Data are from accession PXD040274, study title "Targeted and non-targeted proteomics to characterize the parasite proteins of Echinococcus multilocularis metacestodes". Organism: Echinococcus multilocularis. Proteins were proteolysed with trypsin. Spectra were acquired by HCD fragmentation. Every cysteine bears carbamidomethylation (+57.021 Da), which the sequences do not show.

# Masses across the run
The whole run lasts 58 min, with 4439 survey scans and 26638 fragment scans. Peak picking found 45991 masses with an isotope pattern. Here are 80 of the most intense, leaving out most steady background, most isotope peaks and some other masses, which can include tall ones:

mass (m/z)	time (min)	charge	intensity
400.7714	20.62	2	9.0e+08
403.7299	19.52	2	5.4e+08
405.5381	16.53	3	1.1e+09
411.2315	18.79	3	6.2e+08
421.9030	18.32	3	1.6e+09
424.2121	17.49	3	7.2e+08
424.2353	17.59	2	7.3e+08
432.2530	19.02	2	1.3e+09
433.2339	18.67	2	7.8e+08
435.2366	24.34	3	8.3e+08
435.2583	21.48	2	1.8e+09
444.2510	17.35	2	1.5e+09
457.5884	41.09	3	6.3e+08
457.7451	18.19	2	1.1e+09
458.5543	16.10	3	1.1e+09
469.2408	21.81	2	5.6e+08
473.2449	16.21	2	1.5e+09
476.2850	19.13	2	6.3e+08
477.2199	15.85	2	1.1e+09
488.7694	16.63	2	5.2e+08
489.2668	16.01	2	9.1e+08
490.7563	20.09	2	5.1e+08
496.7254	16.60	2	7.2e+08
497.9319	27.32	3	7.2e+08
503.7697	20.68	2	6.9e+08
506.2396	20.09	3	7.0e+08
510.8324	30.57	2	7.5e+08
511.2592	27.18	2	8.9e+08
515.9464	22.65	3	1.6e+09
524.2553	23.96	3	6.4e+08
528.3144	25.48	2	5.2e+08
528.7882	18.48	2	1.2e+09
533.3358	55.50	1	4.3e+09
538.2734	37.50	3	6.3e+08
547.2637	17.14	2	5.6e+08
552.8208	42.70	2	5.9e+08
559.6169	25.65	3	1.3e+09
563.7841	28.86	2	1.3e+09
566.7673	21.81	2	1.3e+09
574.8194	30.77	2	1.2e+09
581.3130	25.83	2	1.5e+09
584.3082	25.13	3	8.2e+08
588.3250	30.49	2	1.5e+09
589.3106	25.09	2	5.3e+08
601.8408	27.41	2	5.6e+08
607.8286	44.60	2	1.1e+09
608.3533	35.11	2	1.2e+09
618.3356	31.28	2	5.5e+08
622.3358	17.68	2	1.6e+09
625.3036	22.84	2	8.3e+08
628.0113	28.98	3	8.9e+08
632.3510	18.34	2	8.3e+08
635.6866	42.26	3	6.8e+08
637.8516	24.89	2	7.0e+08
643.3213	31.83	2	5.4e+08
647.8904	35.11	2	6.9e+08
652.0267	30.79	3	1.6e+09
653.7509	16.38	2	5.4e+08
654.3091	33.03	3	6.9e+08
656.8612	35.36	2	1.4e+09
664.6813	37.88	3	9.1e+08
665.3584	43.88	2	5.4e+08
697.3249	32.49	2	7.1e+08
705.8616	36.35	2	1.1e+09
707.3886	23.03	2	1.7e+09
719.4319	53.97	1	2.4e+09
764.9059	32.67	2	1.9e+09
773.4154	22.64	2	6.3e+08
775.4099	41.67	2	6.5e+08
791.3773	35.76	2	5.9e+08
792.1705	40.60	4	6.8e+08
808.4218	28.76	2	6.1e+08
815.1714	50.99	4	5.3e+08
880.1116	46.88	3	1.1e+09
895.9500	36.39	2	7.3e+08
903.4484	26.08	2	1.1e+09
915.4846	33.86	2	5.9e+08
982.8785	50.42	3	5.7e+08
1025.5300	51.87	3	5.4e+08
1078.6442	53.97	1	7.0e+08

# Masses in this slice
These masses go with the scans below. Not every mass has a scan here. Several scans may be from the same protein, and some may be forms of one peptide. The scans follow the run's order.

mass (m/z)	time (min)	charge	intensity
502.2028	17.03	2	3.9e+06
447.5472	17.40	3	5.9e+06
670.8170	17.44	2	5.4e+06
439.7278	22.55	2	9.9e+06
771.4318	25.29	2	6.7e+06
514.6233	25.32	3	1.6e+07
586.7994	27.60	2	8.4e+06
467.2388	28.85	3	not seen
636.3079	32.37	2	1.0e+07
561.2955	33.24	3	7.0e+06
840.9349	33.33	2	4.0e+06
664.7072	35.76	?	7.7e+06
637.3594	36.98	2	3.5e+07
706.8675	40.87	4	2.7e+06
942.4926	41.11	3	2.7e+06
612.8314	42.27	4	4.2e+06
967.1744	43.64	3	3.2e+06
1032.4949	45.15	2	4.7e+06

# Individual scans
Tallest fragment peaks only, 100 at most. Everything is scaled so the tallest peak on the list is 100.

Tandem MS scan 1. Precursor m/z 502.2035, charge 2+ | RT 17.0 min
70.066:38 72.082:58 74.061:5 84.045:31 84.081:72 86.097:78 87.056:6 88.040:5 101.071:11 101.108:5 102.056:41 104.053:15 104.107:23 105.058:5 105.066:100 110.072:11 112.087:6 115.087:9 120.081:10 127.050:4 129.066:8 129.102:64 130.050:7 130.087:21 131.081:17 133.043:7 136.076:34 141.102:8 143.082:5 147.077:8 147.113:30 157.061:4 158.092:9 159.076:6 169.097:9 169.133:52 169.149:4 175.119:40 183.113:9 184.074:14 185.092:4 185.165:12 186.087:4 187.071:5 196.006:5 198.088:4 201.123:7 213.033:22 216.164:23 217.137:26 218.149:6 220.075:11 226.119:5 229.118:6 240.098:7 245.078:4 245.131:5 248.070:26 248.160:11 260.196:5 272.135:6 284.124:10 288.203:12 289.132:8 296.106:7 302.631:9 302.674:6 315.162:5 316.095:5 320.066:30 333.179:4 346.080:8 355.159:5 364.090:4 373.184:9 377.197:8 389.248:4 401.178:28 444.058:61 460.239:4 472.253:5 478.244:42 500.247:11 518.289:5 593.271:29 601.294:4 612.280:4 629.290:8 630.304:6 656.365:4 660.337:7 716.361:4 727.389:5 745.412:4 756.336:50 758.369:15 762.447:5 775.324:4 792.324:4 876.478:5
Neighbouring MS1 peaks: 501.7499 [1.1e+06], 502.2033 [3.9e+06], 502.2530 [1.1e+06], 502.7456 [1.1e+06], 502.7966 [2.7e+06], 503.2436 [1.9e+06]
Matched peaks: {"175.119": "y1+", "377.197": "y3+", "478.244": "y4+", "593.271": "y5+", "756.336": "y6+", "248.070": "b2+", "158.092": "y1-NH3+", "289.132": "y2-NH3+", "460.239": "y4-H2O+", "220.075": "a2+", "74.061": "immonium T", "88.040": "immonium D", "104.053": "immonium M", "112.087": "immonium R-NH3", "133.043": "immonium C(cam)", "136.076": "immonium Y"}
ID: SCYDTAMR
Confidence in the match: 99%
Protein: MACRO domain containing protein 2 (EmuJ_001094800, A0A068YMA3)

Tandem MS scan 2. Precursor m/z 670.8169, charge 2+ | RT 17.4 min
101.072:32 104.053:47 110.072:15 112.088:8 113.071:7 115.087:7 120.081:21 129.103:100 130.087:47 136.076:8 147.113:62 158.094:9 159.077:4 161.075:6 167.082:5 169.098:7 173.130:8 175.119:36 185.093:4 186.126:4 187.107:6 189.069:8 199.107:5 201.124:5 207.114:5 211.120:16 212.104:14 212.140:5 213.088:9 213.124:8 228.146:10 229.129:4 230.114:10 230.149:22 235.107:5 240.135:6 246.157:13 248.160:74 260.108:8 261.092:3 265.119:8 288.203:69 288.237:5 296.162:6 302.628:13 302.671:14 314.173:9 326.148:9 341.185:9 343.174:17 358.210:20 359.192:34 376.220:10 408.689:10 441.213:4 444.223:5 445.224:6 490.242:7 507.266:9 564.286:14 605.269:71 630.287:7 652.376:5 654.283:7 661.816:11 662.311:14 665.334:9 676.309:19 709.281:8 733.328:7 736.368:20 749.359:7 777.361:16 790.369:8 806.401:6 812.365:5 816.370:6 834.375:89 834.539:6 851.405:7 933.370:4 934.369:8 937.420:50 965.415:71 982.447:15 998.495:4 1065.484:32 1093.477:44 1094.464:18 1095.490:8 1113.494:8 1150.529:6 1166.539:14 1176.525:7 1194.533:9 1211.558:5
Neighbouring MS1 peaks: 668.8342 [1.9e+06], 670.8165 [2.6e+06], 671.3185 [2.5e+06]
Matched peaks: {"147.113": "y1+", "248.160": "y2+", "376.220": "y3+", "507.266": "y4+", "564.286": "y5+", "665.334": "y6+", "736.368": "y7+", "851.405": "y8+", "1113.494": "y10+", "228.146": "b2+", "343.174": "b3+", "490.242": "b4+", "605.269": "b5+", "676.309": "b6+", "777.361": "b7+", "834.375": "b8+", "965.415": "b9+", "1093.477": "b10+", "1194.533": "b11+", "129.103": "y1-H2O+", "130.087": "y1-NH3+", "230.149": "y2-H2O+", "358.210": "y3-H2O+", "359.192": "y3-NH3+", "1095.490": "y10-H2O+", "211.120": "b2-NH3+", "326.148": "b3-NH3+", "816.370": "b8-H2O+", "408.689": "b8-H2O++", "1176.525": "b11-H2O+", "749.359": "a7+", "937.420": "a9+", "1065.484": "a10+", "661.816": "p-H2O++", "662.311": "p-NH3++", "159.077": "internal TG", "161.075": "internal GM-CO", "189.069": "internal GM", "212.104": "internal QT-H2O", "230.114": "internal QT", "260.108": "internal MQ", "101.072": "immonium Q", "104.053": "immonium M", "112.088": "immonium R-NH3", "120.081": "immonium F"}
ID: ARDFDATGMQTK
Confidence in the match: 99%
Protein: RuvB-like helicase (EmuJ_000332300, A0A068Y0G5)

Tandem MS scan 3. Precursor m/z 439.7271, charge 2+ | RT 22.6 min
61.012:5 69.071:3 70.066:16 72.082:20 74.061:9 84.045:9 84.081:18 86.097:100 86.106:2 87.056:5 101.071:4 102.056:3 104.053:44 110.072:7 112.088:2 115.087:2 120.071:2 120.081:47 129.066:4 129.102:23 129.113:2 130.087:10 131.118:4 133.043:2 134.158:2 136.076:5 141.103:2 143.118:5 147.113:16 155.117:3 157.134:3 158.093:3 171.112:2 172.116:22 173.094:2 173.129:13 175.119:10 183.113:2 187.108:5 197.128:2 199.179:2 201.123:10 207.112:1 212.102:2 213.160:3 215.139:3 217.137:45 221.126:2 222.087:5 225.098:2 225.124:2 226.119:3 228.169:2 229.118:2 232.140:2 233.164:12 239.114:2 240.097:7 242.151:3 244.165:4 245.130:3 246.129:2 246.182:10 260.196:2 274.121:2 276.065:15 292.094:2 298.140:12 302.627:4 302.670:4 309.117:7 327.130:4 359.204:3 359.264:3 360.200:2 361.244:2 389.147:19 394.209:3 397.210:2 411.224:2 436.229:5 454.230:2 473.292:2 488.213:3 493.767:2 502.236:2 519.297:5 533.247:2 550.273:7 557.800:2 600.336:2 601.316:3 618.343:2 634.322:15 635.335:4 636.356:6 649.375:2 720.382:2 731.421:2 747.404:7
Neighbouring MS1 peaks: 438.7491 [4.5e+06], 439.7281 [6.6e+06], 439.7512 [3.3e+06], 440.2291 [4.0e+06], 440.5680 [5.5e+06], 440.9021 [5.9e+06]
Matched peaks: {"147.113": "y1+", "246.182": "y2+", "359.264": "y3+", "519.297": "y4+", "634.322": "y5+", "747.404": "y6+", "245.130": "b2+", "129.102": "y1-H2O+", "130.087": "y1-NH3+", "228.169": "y2-H2O+", "217.137": "a2+", "389.147": "internal IDC", "488.213": "internal DCIV", "502.236": "internal IDCI", "72.082": "immonium V", "84.081": "immonium K-NH3", "86.097": "immonium L/I", "104.053": "immonium M", "133.043": "immonium C(cam)"}
ID: MIDCIVK
Confidence in the match: 99%
Protein: RuvB-like helicase (EmuJ_000332300, A0A068Y0G5)

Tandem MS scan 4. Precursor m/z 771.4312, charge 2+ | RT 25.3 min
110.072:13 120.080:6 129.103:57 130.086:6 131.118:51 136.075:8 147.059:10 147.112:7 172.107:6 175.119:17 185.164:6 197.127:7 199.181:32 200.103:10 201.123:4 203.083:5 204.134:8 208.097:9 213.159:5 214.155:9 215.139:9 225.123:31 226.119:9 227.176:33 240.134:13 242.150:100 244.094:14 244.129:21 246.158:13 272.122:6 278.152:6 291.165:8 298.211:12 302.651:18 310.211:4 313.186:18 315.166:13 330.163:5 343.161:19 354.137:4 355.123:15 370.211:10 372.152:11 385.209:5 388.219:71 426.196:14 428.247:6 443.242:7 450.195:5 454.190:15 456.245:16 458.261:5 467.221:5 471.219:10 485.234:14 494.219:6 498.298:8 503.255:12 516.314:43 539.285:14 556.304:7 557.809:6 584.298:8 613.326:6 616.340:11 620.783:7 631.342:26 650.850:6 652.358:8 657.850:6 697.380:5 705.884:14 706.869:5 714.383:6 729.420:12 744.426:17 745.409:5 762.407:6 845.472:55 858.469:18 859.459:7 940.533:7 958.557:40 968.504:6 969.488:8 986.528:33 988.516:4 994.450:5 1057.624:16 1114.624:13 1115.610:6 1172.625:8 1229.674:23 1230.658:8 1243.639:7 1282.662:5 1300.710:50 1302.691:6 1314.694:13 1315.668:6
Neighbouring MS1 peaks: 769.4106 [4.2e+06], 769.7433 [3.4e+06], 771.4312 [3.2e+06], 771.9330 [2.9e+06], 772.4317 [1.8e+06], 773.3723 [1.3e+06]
Matched peaks: {"147.112": "y1+", "204.134": "y2+", "291.165": "y3+", "388.219": "y4+", "516.314": "y5+", "631.342": "y6+", "744.426": "y7+", "845.472": "y8+", "958.557": "y9+", "1057.624": "y10+", "1229.674": "y12+", "1300.710": "y13+", "242.150": "b2+", "313.186": "b3+", "370.211": "b4+", "485.234": "b5+", "584.298": "b6+", "129.103": "y1-H2O+", "130.086": "y1-NH3+", "498.298": "y5-H2O+", "613.326": "y6-H2O+", "705.884": "y14-H2O++", "225.123": "b2-NH3+", "467.221": "b5-H2O+", "214.155": "a2+", "172.107": "internal QA-CO", "185.164": "internal VI-CO", "197.127": "internal IT-H2O", "200.103": "internal QA", "213.159": "internal VI", "215.139": "internal IT", "244.094": "internal AGD", "244.129": "internal DK", "272.122": "internal GDV", "330.163": "internal TID", "343.161": "internal AGDV", "372.152": "internal QAGD", "385.209": "internal GDVI", "458.261": "internal TIDK"}
ID: IQAGDVITIDKPSGK
Confidence in the match: 99%
Protein: RuvB-like helicase (EmuJ_000332300, A0A068Y0G5)

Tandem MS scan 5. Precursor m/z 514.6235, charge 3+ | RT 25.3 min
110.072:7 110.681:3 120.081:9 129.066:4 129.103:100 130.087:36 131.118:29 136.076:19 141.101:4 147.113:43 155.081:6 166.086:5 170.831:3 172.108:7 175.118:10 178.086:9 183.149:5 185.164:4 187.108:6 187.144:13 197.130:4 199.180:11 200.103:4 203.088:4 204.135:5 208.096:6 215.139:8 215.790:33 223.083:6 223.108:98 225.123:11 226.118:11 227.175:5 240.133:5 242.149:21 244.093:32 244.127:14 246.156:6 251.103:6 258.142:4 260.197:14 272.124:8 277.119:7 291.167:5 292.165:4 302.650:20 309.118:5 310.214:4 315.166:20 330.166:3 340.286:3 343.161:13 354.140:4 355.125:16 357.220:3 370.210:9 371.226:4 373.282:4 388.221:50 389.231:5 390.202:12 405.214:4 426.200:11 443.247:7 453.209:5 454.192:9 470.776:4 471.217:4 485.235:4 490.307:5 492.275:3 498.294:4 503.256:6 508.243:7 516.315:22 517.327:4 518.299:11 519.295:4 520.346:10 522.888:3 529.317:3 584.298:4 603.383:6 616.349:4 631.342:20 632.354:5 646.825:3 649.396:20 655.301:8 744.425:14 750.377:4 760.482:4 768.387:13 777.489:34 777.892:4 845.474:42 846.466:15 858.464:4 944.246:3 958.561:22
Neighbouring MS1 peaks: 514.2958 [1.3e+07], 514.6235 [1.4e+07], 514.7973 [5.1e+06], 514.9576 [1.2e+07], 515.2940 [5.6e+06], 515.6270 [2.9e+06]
The same neutral mass as scan 4, in a different charge state and at about the same time. Recurring here: scan 4's y2+, y3+, y4+, y5+, y6+, y7+, y8+ and y9+.
Matched peaks: {"147.113": "y1+", "204.135": "y2+", "291.167": "y3+", "388.221": "y4+", "516.315": "y5+", "631.342": "y6+", "744.425": "y7+", "845.474": "y8+", "958.561": "y9+", "529.317": "y10++", "242.149": "b2+", "370.210": "b4+", "485.235": "b5+", "584.298": "b6+", "129.103": "y1-H2O+", "130.087": "y1-NH3+", "187.108": "y2-NH3+", "470.776": "y9-H2O++", "225.123": "b2-NH3+", "244.093": "internal AGD", "272.124": "internal GDV", "330.166": "internal TID", "343.161": "internal AGDV", "443.247": "internal ITID"}
ID: IQAGDVITIDKPSGK
Confidence in the match: 99%
Protein: RuvB-like helicase (EmuJ_000332300, A0A068Y0G5)
Another precursor seems to contribute: SYKEFLIK, charge 2, m/z 514.29; its peaks: b2+ 251.103, y2+ 260.197, y3+ 373.282, b4+ 508.243, y4+ 520.346, y5+ 649.396, y6+ 777.489

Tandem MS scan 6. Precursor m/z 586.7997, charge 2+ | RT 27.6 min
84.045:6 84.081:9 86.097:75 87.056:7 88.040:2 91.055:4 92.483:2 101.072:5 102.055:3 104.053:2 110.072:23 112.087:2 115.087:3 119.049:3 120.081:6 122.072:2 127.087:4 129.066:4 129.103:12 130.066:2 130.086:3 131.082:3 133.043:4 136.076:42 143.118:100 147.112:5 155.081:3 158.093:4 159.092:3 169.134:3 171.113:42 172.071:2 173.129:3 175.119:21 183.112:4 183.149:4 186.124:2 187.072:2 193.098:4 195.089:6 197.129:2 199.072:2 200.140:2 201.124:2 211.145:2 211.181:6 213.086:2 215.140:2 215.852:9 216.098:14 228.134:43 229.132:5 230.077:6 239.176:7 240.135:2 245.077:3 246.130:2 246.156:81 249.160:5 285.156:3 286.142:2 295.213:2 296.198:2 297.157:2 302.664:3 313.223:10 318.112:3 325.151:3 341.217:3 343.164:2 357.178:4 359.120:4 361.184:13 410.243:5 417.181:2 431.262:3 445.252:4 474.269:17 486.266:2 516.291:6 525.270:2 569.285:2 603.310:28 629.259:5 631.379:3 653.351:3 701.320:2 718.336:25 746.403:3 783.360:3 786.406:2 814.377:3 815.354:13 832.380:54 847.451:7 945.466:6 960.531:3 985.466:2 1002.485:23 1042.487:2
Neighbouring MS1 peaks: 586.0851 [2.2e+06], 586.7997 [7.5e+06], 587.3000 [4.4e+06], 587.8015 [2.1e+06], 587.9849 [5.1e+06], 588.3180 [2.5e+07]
Matched peaks: {"175.119": "y1+", "246.156": "y2+", "361.184": "y3+", "474.269": "y4+", "603.310": "y5+", "718.336": "y6+", "832.380": "y7+", "945.466": "y8+", "1002.485": "y9+", "171.113": "b2+", "228.134": "b3+", "341.217": "b4+", "158.093": "y1-NH3+", "229.132": "y2-NH3+", "814.377": "y7-H2O+", "815.354": "y7-NH3+", "985.466": "y9-NH3+", "143.118": "a2+", "200.140": "a3+", "313.223": "a4+", "187.072": "internal DA", "230.077": "internal ND", "245.077": "internal DE", "285.156": "internal GLN", "343.164": "internal LND", "359.120": "internal NDE", "84.045": "immonium E-H2O", "86.097": "immonium L/I", "87.056": "immonium N", "88.040": "immonium D", "102.055": "immonium E", "112.087": "immonium R-NH3"}
ID: GLGLNDELDAR
Confidence in the match: 99%
Protein: RuvB-like helicase (EmuJ_000332300, A0A068Y0G5)

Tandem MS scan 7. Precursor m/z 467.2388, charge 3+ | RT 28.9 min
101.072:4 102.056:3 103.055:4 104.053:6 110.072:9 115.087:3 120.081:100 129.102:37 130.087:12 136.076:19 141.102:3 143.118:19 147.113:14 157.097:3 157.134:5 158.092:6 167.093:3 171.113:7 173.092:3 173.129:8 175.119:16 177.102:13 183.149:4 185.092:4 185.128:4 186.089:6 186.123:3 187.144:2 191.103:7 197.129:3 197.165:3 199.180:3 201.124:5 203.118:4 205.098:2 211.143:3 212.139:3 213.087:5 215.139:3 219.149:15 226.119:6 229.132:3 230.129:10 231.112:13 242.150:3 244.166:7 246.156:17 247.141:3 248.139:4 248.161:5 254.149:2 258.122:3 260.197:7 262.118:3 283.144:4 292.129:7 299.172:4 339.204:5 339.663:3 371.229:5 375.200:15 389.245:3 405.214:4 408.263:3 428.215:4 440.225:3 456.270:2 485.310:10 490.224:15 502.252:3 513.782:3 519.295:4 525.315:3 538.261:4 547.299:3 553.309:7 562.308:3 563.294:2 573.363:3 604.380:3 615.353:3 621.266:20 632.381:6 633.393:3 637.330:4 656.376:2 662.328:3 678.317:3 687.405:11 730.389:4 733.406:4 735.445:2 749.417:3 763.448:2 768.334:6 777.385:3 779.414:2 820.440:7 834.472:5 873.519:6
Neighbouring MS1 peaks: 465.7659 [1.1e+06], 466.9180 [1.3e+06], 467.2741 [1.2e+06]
Matched peaks: {"175.119": "y1+", "246.156": "y2+", "375.200": "y3+", "490.224": "y4+", "621.266": "y5+", "768.334": "y6+", "519.295": "b4+", "632.381": "b5+", "158.092": "y1-NH3+", "229.132": "y2-NH3+", "211.143": "b2-NH3+", "615.353": "b5-NH3+", "604.380": "a5+", "405.214": "internal YQL", "101.072": "immonium Q", "102.056": "immonium E", "104.053": "immonium M", "120.081": "immonium F", "136.076": "immonium Y"}
ID: KVYQLFMDEAR
Confidence in the match: 99%
Protein: RuvB-like helicase (EmuJ_000332300, A0A068Y0G5)
Another precursor seems to contribute: ISGLSGMLR, charge 2, m/z 467.26; its peaks: b2+ 201.124, b4+ 371.229, y5+ 563.294, y7+ 733.406, y8+ 820.440

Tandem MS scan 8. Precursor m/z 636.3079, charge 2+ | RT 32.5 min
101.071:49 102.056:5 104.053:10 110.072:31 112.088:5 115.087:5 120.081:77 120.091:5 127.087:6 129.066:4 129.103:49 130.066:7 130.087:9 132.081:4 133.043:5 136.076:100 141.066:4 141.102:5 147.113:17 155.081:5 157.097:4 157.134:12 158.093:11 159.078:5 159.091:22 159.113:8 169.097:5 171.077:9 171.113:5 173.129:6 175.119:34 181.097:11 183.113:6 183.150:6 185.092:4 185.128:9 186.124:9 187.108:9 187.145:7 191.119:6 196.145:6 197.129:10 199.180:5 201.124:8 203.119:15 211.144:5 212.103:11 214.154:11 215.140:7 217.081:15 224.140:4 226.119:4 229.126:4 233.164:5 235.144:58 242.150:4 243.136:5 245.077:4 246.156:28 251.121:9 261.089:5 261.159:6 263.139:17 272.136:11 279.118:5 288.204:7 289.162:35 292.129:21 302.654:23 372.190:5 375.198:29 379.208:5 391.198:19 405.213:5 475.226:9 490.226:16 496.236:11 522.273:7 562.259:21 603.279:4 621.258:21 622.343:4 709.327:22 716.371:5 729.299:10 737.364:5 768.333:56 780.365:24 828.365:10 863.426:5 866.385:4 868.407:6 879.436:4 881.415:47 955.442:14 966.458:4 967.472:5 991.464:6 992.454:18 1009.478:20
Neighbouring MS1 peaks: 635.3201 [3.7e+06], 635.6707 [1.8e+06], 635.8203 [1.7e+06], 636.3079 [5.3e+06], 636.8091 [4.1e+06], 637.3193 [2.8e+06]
Relative to scan 7, the neutral mass is about 128.09 Da lighter. Recurring here: that scan's y1+, y2+, y3+, y4+ and y6+. Shifted by that mass: scan 7's b4+ to 391.198 (b3+ here).
Matched peaks: {"175.119": "y1+", "246.156": "y2+", "375.198": "y3+", "490.226": "y4+", "768.333": "y6+", "881.415": "y7+", "1009.478": "y8+", "263.139": "b2+", "391.198": "b3+", "158.093": "y1-NH3+", "229.126": "y2-NH3+", "991.464": "y8-H2O+", "992.454": "y8-NH3+", "496.236": "y8-H2O++", "235.144": "a2+", "214.154": "internal QL-CO", "217.081": "internal DE-CO", "233.164": "internal LF-CO", "242.150": "internal QL", "245.077": "internal DE", "251.121": "internal FM-CO", "261.159": "internal LF", "279.118": "internal FM", "292.129": "internal YQ", "405.213": "internal YQL", "101.071": "immonium Q", "102.056": "immonium E", "104.053": "immonium M", "112.088": "immonium R-NH3", "120.081": "immonium F", "136.076": "immonium Y"}
ID: VYQLFMDEAR
Confidence in the match: 99%
Protein: RuvB-like helicase (EmuJ_000332300, A0A068Y0G5)
Another precursor seems to contribute: FTGHNGDVLSVAFSADNR, charge 3, m/z 636.31; its peaks: y2+ 289.162, y4+ 475.226, y5+ 562.259, y6+ 709.327, b7+ 729.299, y7+ 780.365, b8+ 828.365, y8+ 879.436, y9+ 966.458

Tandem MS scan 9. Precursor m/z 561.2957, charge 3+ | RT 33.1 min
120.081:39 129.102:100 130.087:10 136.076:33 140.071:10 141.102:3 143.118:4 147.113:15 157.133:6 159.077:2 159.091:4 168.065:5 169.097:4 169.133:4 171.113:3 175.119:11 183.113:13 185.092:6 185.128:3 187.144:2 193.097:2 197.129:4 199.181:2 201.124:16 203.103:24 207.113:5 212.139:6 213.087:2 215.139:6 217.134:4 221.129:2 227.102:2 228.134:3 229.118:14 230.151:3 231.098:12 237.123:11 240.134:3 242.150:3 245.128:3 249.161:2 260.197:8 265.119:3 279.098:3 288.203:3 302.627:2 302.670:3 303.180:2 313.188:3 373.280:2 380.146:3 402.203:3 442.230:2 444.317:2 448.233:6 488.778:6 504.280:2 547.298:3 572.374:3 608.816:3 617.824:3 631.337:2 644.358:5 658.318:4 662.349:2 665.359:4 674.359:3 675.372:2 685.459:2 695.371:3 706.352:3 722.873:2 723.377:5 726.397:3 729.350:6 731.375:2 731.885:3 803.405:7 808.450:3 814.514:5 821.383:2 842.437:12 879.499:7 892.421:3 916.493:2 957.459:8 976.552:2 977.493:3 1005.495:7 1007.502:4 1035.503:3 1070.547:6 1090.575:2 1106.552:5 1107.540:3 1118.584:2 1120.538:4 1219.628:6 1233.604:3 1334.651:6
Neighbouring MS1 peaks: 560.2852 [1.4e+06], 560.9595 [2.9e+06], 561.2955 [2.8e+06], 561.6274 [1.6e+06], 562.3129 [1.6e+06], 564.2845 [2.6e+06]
Matched peaks: {"147.113": "y1+", "260.197": "y2+", "373.280": "y3+", "187.144": "y3++", "444.317": "y4+", "572.374": "y5+", "685.459": "y6+", "675.372": "y11++", "231.098": "b2+", "129.102": "y1-H2O+", "130.087": "y1-NH3+", "213.087": "b2-H2O+", "203.103": "a2+", "136.076": "immonium Y"}
ID: TETYDEKEIQAILK picked at isotope +1
Confidence in the match: 99%
Protein: RuvB-like helicase (EmuJ_000332300, A0A068Y0G5)

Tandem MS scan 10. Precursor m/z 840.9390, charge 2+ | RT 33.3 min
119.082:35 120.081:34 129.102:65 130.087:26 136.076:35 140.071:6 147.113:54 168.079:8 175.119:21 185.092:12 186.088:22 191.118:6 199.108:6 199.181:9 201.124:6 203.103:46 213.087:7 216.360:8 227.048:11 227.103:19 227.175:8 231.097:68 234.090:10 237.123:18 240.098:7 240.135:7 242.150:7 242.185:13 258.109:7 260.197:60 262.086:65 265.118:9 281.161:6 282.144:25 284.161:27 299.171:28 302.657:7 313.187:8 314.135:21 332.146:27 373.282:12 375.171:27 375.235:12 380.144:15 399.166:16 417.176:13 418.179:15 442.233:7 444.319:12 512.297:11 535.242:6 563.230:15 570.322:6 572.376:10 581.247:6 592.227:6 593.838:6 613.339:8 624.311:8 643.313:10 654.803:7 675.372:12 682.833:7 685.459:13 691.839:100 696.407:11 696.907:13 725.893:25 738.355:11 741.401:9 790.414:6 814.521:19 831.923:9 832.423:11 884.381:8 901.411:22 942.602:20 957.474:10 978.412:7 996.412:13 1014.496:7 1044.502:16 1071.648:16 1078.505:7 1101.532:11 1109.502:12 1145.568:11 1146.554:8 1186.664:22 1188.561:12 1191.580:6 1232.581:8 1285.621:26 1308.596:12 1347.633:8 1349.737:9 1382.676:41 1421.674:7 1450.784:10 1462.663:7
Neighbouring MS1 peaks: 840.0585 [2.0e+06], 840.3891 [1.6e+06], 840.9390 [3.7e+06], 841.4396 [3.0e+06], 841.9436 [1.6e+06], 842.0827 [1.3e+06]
Matched peaks: {"147.113": "y1+", "260.197": "y2+", "373.282": "y3+", "444.319": "y4+", "572.376": "y5+", "685.459": "y6+", "942.602": "y8+", "1071.648": "y9+", "1186.664": "y10+", "593.838": "y10++", "1349.737": "y11+", "675.372": "y11++", "1450.784": "y12+", "725.893": "y12++", "790.414": "y13++", "231.097": "b2+", "332.146": "b3+", "996.412": "b8+", "1109.502": "b9+", "1308.596": "b11+", "654.803": "b11++", "1421.674": "b12+", "129.102": "y1-H2O+", "130.087": "y1-NH3+", "242.185": "y2-H2O+", "213.087": "b2-H2O+", "314.135": "b3-H2O+", "592.227": "b5-H2O+", "978.412": "b8-H2O+", "203.103": "a2+", "831.923": "p-H2O++", "832.423": "p-NH3++", "313.187": "internal IQA", "380.144": "internal TYD", "442.233": "internal EIQA", "136.076": "immonium Y"}
ID: TETYDEKEIQAILK
Confidence in the match: 99%
Protein: RuvB-like helicase (EmuJ_000332300, A0A068Y0G5)
Another precursor seems to contribute: QGLPPSSIYNSFSGAR, charge 2, m/z 840.92; its peaks: y1+ 175.119, b2+ 186.088, b3+ 299.171, y6+ 624.311, y7+ 738.355, y8+ 901.411, y9+ 1014.496, y10+ 1101.532, y11+ 1188.561, y12+ 1285.621, y13+ 1382.676

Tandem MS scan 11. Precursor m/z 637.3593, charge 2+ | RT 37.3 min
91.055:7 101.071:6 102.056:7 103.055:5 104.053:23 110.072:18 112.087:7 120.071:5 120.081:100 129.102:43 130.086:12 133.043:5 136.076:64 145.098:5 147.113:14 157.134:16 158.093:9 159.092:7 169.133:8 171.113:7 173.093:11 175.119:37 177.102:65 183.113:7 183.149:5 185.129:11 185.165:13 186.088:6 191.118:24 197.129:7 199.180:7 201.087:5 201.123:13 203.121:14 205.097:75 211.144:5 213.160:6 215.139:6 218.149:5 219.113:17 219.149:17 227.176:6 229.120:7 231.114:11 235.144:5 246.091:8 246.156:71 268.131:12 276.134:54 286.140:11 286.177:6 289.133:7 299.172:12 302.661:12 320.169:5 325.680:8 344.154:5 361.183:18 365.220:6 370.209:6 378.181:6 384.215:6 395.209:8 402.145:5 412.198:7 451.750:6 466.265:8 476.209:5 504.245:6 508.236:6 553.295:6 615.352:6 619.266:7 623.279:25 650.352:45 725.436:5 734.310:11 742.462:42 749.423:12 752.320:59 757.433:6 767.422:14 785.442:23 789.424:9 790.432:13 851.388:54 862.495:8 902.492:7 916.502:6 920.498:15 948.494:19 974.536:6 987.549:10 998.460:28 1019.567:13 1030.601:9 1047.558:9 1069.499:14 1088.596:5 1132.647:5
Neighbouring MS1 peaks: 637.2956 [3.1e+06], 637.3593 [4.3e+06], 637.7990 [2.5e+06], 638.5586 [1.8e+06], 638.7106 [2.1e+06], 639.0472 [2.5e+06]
Matched peaks: {"175.119": "y1+", "615.352": "y6+", "916.502": "y9+", "987.549": "y10+", "173.093": "b2+", "286.177": "b3+", "158.093": "y1-NH3+", "145.098": "a2+", "101.071": "immonium Q", "104.053": "immonium M", "112.087": "immonium R-NH3"}
ID: TAIAMGLAQALGR picked at isotope +1
Confidence in the match: 25%
Protein: RuvB-like helicase (EmuJ_000332300, A0A068Y0G5), if the peptide is right

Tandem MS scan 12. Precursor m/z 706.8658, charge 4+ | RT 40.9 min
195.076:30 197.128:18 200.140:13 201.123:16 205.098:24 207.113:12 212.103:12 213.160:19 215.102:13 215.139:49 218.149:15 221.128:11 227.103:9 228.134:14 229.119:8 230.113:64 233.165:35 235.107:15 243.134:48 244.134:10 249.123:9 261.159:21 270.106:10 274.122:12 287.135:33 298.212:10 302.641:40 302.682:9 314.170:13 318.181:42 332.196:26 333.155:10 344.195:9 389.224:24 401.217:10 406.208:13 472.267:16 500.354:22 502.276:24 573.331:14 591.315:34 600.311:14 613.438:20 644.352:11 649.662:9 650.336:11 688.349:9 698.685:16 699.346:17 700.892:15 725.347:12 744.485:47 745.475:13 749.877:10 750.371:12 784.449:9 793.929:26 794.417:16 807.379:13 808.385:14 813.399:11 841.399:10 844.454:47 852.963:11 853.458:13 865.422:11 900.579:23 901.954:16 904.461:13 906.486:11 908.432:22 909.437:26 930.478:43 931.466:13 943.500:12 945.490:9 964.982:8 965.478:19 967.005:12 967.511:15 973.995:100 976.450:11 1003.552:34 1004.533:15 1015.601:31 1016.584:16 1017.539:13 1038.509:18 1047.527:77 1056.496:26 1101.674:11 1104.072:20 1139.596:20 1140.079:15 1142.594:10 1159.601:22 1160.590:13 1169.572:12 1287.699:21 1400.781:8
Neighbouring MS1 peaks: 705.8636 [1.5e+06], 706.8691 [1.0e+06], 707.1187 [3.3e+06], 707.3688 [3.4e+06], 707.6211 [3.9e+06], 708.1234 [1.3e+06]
Matched peaks: {"218.149": "y2+", "332.196": "y3+", "573.331": "y5+", "844.454": "y7+", "472.267": "y8++", "1159.601": "y10+", "1287.699": "y11+", "644.352": "y11++", "1400.781": "y12+", "700.892": "y12++", "793.929": "y14++", "901.954": "y16++", "930.478": "y17++", "973.995": "y18++", "649.662": "y18+++", "1047.527": "y19++", "698.685": "y19+++", "1104.072": "y20++", "1139.596": "y21++", "230.113": "b2+", "287.135": "b3+", "200.140": "y2-H2O+", "201.123": "y2-NH3+", "1142.594": "y10-NH3+", "964.982": "y18-H2O++", "965.478": "y18-NH3++", "1038.509": "y19-H2O++", "212.103": "b2-H2O+", "270.106": "b3-NH3+", "600.311": "b6-H2O+", "1004.533": "b10-H2O+", "298.212": "internal LAL", "318.181": "internal GFL", "333.155": "internal QGF"}
ID: TQGFLALFSGDTGEIKSEVRDQINAK
Confidence in the match: 99%
Protein: RuvB-like helicase (EmuJ_000332300, A0A068Y0G5)
Another precursor seems to contribute: SVLDHFNYKDGVMIIIVR, charge 3, m/z 707.05; its peaks: y4+ 500.354, y5+ 613.438, b6+ 699.346, b8+ 976.450, y9+ 1015.601

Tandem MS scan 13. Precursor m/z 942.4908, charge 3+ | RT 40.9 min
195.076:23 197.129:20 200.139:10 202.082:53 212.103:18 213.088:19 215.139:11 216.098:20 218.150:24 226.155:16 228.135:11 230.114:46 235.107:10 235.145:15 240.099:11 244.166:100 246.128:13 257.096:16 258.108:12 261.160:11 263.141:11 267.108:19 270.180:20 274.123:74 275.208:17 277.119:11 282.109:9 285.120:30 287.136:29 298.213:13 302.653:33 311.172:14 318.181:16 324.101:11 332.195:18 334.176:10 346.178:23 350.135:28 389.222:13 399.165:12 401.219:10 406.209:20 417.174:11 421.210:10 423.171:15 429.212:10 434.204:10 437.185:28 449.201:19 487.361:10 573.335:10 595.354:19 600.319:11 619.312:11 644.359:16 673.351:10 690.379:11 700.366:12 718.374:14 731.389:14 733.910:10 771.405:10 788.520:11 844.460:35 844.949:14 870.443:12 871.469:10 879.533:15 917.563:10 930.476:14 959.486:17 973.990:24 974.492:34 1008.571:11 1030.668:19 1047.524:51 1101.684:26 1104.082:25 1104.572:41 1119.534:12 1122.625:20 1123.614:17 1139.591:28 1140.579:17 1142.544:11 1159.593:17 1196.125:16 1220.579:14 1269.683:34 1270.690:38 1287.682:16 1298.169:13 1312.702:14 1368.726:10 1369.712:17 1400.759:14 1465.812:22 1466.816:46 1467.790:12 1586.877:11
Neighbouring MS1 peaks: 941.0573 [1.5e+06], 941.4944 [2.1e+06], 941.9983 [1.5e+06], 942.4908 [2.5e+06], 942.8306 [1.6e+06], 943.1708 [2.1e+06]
Matched peaks: {"218.150": "y2+", "332.195": "y3+", "573.335": "y5+", "844.460": "y7+", "1159.593": "y10+", "1287.682": "y11+", "644.359": "y11++", "1400.759": "y12+", "1586.877": "y14+", "930.476": "y17++", "973.990": "y18++", "1047.524": "y19++", "1104.082": "y20++", "1139.591": "y21++", "1196.125": "y22++", "1269.683": "y23++", "1298.169": "y24++", "230.114": "b2+", "287.136": "b3+", "434.204": "b4+", "200.139": "y2-H2O+", "1270.690": "y11-NH3+", "212.103": "b2-H2O+", "213.088": "b2-NH3+", "417.174": "b4-NH3+", "600.319": "b6-H2O+", "1119.534": "b11-H2O+", "1220.579": "b12-H2O+", "406.209": "a4+", "298.213": "internal LAL", "318.181": "internal GFL", "974.492": "y18++ iso1"}
ID: TQGFLALFSGDTGEIKSEVRDQINAK picked at isotope +1
Confidence in the match: 99%
Protein: RuvB-like helicase (EmuJ_000332300, A0A068Y0G5)

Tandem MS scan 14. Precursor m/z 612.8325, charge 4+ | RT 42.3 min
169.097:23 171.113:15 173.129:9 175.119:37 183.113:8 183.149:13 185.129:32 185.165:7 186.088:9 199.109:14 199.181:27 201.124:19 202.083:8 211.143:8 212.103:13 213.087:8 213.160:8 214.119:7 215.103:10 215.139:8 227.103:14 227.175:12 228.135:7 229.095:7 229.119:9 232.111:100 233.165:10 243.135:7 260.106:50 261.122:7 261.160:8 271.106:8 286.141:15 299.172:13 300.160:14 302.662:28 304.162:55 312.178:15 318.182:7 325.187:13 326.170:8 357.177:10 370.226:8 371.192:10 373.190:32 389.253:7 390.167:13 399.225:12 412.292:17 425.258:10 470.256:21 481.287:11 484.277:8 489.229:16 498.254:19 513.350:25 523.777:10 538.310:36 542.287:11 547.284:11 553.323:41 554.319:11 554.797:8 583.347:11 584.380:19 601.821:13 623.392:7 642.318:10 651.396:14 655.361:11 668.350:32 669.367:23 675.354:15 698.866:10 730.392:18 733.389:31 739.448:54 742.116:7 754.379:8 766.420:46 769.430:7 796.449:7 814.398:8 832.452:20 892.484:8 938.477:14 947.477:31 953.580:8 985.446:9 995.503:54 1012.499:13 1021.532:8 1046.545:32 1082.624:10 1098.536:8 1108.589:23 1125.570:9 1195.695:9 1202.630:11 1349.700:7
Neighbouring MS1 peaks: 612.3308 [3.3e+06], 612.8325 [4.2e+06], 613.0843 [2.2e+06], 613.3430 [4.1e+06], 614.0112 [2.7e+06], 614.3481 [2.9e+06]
Matched peaks: {"175.119": "y1+", "312.178": "y2+", "425.258": "y3+", "553.323": "y5+", "668.350": "y6+", "938.477": "y10+", "995.503": "y11+", "498.254": "y11++", "1108.589": "y12+", "554.797": "y12++", "185.129": "b2+", "399.225": "b4+", "470.256": "b5+", "583.347": "b6+", "796.449": "b8+", "326.170": "y6-NH3++", "214.119": "internal GGV", "228.135": "internal LGG", "229.095": "internal GGGG", "286.141": "internal AVD", "357.177": "internal AVDA"}
ID: LAVDAIVNAANSSLLGGGGVDGAIHR picked at isotope +1
Confidence in the match: 98%
Protein: MACRO domain containing protein 2 (EmuJ_001094800, A0A068YMA3)

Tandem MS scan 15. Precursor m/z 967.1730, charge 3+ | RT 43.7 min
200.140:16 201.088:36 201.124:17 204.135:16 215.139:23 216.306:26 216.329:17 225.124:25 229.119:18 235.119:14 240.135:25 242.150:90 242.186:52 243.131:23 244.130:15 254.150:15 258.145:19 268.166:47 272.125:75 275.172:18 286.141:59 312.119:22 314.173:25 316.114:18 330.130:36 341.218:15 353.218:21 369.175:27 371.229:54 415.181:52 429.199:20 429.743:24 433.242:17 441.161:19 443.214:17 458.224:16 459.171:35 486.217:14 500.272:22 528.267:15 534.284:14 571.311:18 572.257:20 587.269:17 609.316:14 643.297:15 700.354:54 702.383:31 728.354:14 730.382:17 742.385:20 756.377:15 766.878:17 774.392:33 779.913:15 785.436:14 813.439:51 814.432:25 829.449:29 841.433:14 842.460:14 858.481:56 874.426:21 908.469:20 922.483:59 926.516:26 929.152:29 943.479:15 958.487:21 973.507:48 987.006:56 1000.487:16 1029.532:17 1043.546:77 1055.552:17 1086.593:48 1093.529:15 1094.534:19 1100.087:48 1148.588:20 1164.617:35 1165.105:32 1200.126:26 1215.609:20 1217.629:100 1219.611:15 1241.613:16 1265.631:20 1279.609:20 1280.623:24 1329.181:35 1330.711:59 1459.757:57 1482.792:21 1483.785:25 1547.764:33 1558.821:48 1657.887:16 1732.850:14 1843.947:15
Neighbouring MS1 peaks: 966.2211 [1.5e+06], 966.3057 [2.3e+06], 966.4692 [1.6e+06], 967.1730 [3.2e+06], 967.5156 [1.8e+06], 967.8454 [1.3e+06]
Matched peaks: {"275.172": "y3+", "433.242": "y5+", "534.284": "y6+", "702.383": "y8+", "858.481": "y9+", "429.743": "y9++", "973.507": "y10+", "1086.593": "y11+", "1217.629": "y12+", "609.316": "y12++", "1330.711": "y13+", "1459.757": "y14+", "730.382": "y14++", "1558.821": "y15+", "779.913": "y15++", "1657.887": "y16+", "829.449": "y16++", "1843.947": "y18+", "922.483": "y18++", "987.006": "y19++", "1043.546": "y20++", "1100.087": "y21++", "1164.617": "y22++", "1200.126": "y23++", "1329.181": "y25++", "929.152": "y26+++", "242.186": "b2+", "371.229": "b3+", "500.272": "b4+", "571.311": "b5+", "700.354": "b6+", "813.439": "b7+", "926.516": "b8+", "1055.552": "b9+", "1241.613": "b11+", "200.140": "y2-H2O+", "201.124": "y2-NH3+", "258.145": "y3-NH3+", "353.218": "b3-H2O+", "785.436": "a7+", "201.088": "internal EA", "229.119": "internal EV", "286.141": "internal GEV", "312.119": "internal EEA-H2O", "314.173": "internal AEI", "316.114": "internal EGE", "330.130": "internal EEA", "415.181": "internal EGEV", "429.199": "internal IEGE", "443.214": "internal EAEI", "458.224": "internal KEEA", "459.171": "internal EEAE"}
ID: IKEEAEIIEGEVVEIMIDRPATGTGAK picked at isotope +1
Confidence in the match: 99%
Protein: RuvB-like helicase (EmuJ_000332300, A0A068Y0G5)

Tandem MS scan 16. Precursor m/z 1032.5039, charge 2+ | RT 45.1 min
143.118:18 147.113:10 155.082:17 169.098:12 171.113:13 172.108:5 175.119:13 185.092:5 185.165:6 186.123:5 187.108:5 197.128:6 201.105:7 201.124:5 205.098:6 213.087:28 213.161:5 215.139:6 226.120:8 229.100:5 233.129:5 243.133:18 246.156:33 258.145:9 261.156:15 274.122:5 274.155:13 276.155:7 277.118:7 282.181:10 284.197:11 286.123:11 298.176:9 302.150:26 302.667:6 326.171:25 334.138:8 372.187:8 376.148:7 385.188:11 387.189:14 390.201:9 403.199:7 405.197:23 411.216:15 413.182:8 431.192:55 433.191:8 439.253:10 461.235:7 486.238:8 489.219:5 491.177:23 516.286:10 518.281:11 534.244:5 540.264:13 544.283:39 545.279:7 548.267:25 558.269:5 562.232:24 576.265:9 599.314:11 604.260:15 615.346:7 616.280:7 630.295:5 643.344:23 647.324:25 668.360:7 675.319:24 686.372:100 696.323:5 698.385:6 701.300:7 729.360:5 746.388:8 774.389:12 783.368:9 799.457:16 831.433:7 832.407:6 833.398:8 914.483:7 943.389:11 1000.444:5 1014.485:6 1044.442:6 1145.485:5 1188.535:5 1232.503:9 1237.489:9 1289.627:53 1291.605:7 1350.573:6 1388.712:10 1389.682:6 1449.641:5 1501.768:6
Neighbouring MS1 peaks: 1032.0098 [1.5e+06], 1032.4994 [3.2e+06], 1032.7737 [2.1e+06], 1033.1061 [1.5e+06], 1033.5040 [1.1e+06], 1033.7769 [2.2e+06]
Matched peaks: -
ID: unassigned

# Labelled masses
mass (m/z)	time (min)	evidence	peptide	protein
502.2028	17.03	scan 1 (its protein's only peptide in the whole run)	SCYDTAMR	MACRO domain containing protein 2 (A0A068YMA3) (rests on one peptide)
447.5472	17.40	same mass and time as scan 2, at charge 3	ARDFDATGMQTK	RuvB-like helicase (A0A068Y0G5)
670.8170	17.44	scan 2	ARDFDATGMQTK	RuvB-like helicase (A0A068Y0G5)
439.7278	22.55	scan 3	MIDCIVK	RuvB-like helicase (A0A068Y0G5)
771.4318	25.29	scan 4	IQAGDVITIDKPSGK	RuvB-like helicase (A0A068Y0G5)
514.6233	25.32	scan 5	IQAGDVITIDKPSGK	RuvB-like helicase (A0A068Y0G5)
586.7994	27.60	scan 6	GLGLNDELDAR	RuvB-like helicase (A0A068Y0G5)
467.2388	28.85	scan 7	KVYQLFMDEAR	RuvB-like helicase (A0A068Y0G5)
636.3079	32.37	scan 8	VYQLFMDEAR	RuvB-like helicase (A0A068Y0G5)
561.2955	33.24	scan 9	TETYDEKEIQAILK picked at isotope +1	RuvB-like helicase (A0A068Y0G5)
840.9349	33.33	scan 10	TETYDEKEIQAILK	RuvB-like helicase (A0A068Y0G5)
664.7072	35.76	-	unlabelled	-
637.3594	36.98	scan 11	TAIAMGLAQALGR picked at isotope +1 (only a guess)	RuvB-like helicase (A0A068Y0G5), if the peptide is right
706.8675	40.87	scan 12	TQGFLALFSGDTGEIKSEVRDQINAK	RuvB-like helicase (A0A068Y0G5)
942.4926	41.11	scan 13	TQGFLALFSGDTGEIKSEVRDQINAK picked at isotope +1	RuvB-like helicase (A0A068Y0G5)
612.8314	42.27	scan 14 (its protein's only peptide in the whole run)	LAVDAIVNAANSSLLGGGGVDGAIHR picked at isotope +1	MACRO domain containing protein 2 (A0A068YMA3) (rests on one peptide)
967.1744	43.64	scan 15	IKEEAEIIEGEVVEIMIDRPATGTGAK picked at isotope +1	RuvB-like helicase (A0A068Y0G5)
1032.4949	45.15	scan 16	unlabelled	-

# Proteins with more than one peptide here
- Scans 1 and 14: 2 peptides of MACRO domain containing protein 2 (EmuJ_001094800, A0A068YMA3). These scans cover residues 87-112 and 162-169 of its 239 residues.
- Scans 2, 3, 4, 5, 6, 7, 8, 9, 10, 12, 13 and 15: 9 peptides of RuvB-like helicase (EmuJ_000332300, A0A068Y0G5). These scans cover residues 30-40, 131-157, 178-184, 187-201, 212-223, 254-279, 359-372 and 428-438 of its 472 residues. Scan 11 may belong here too.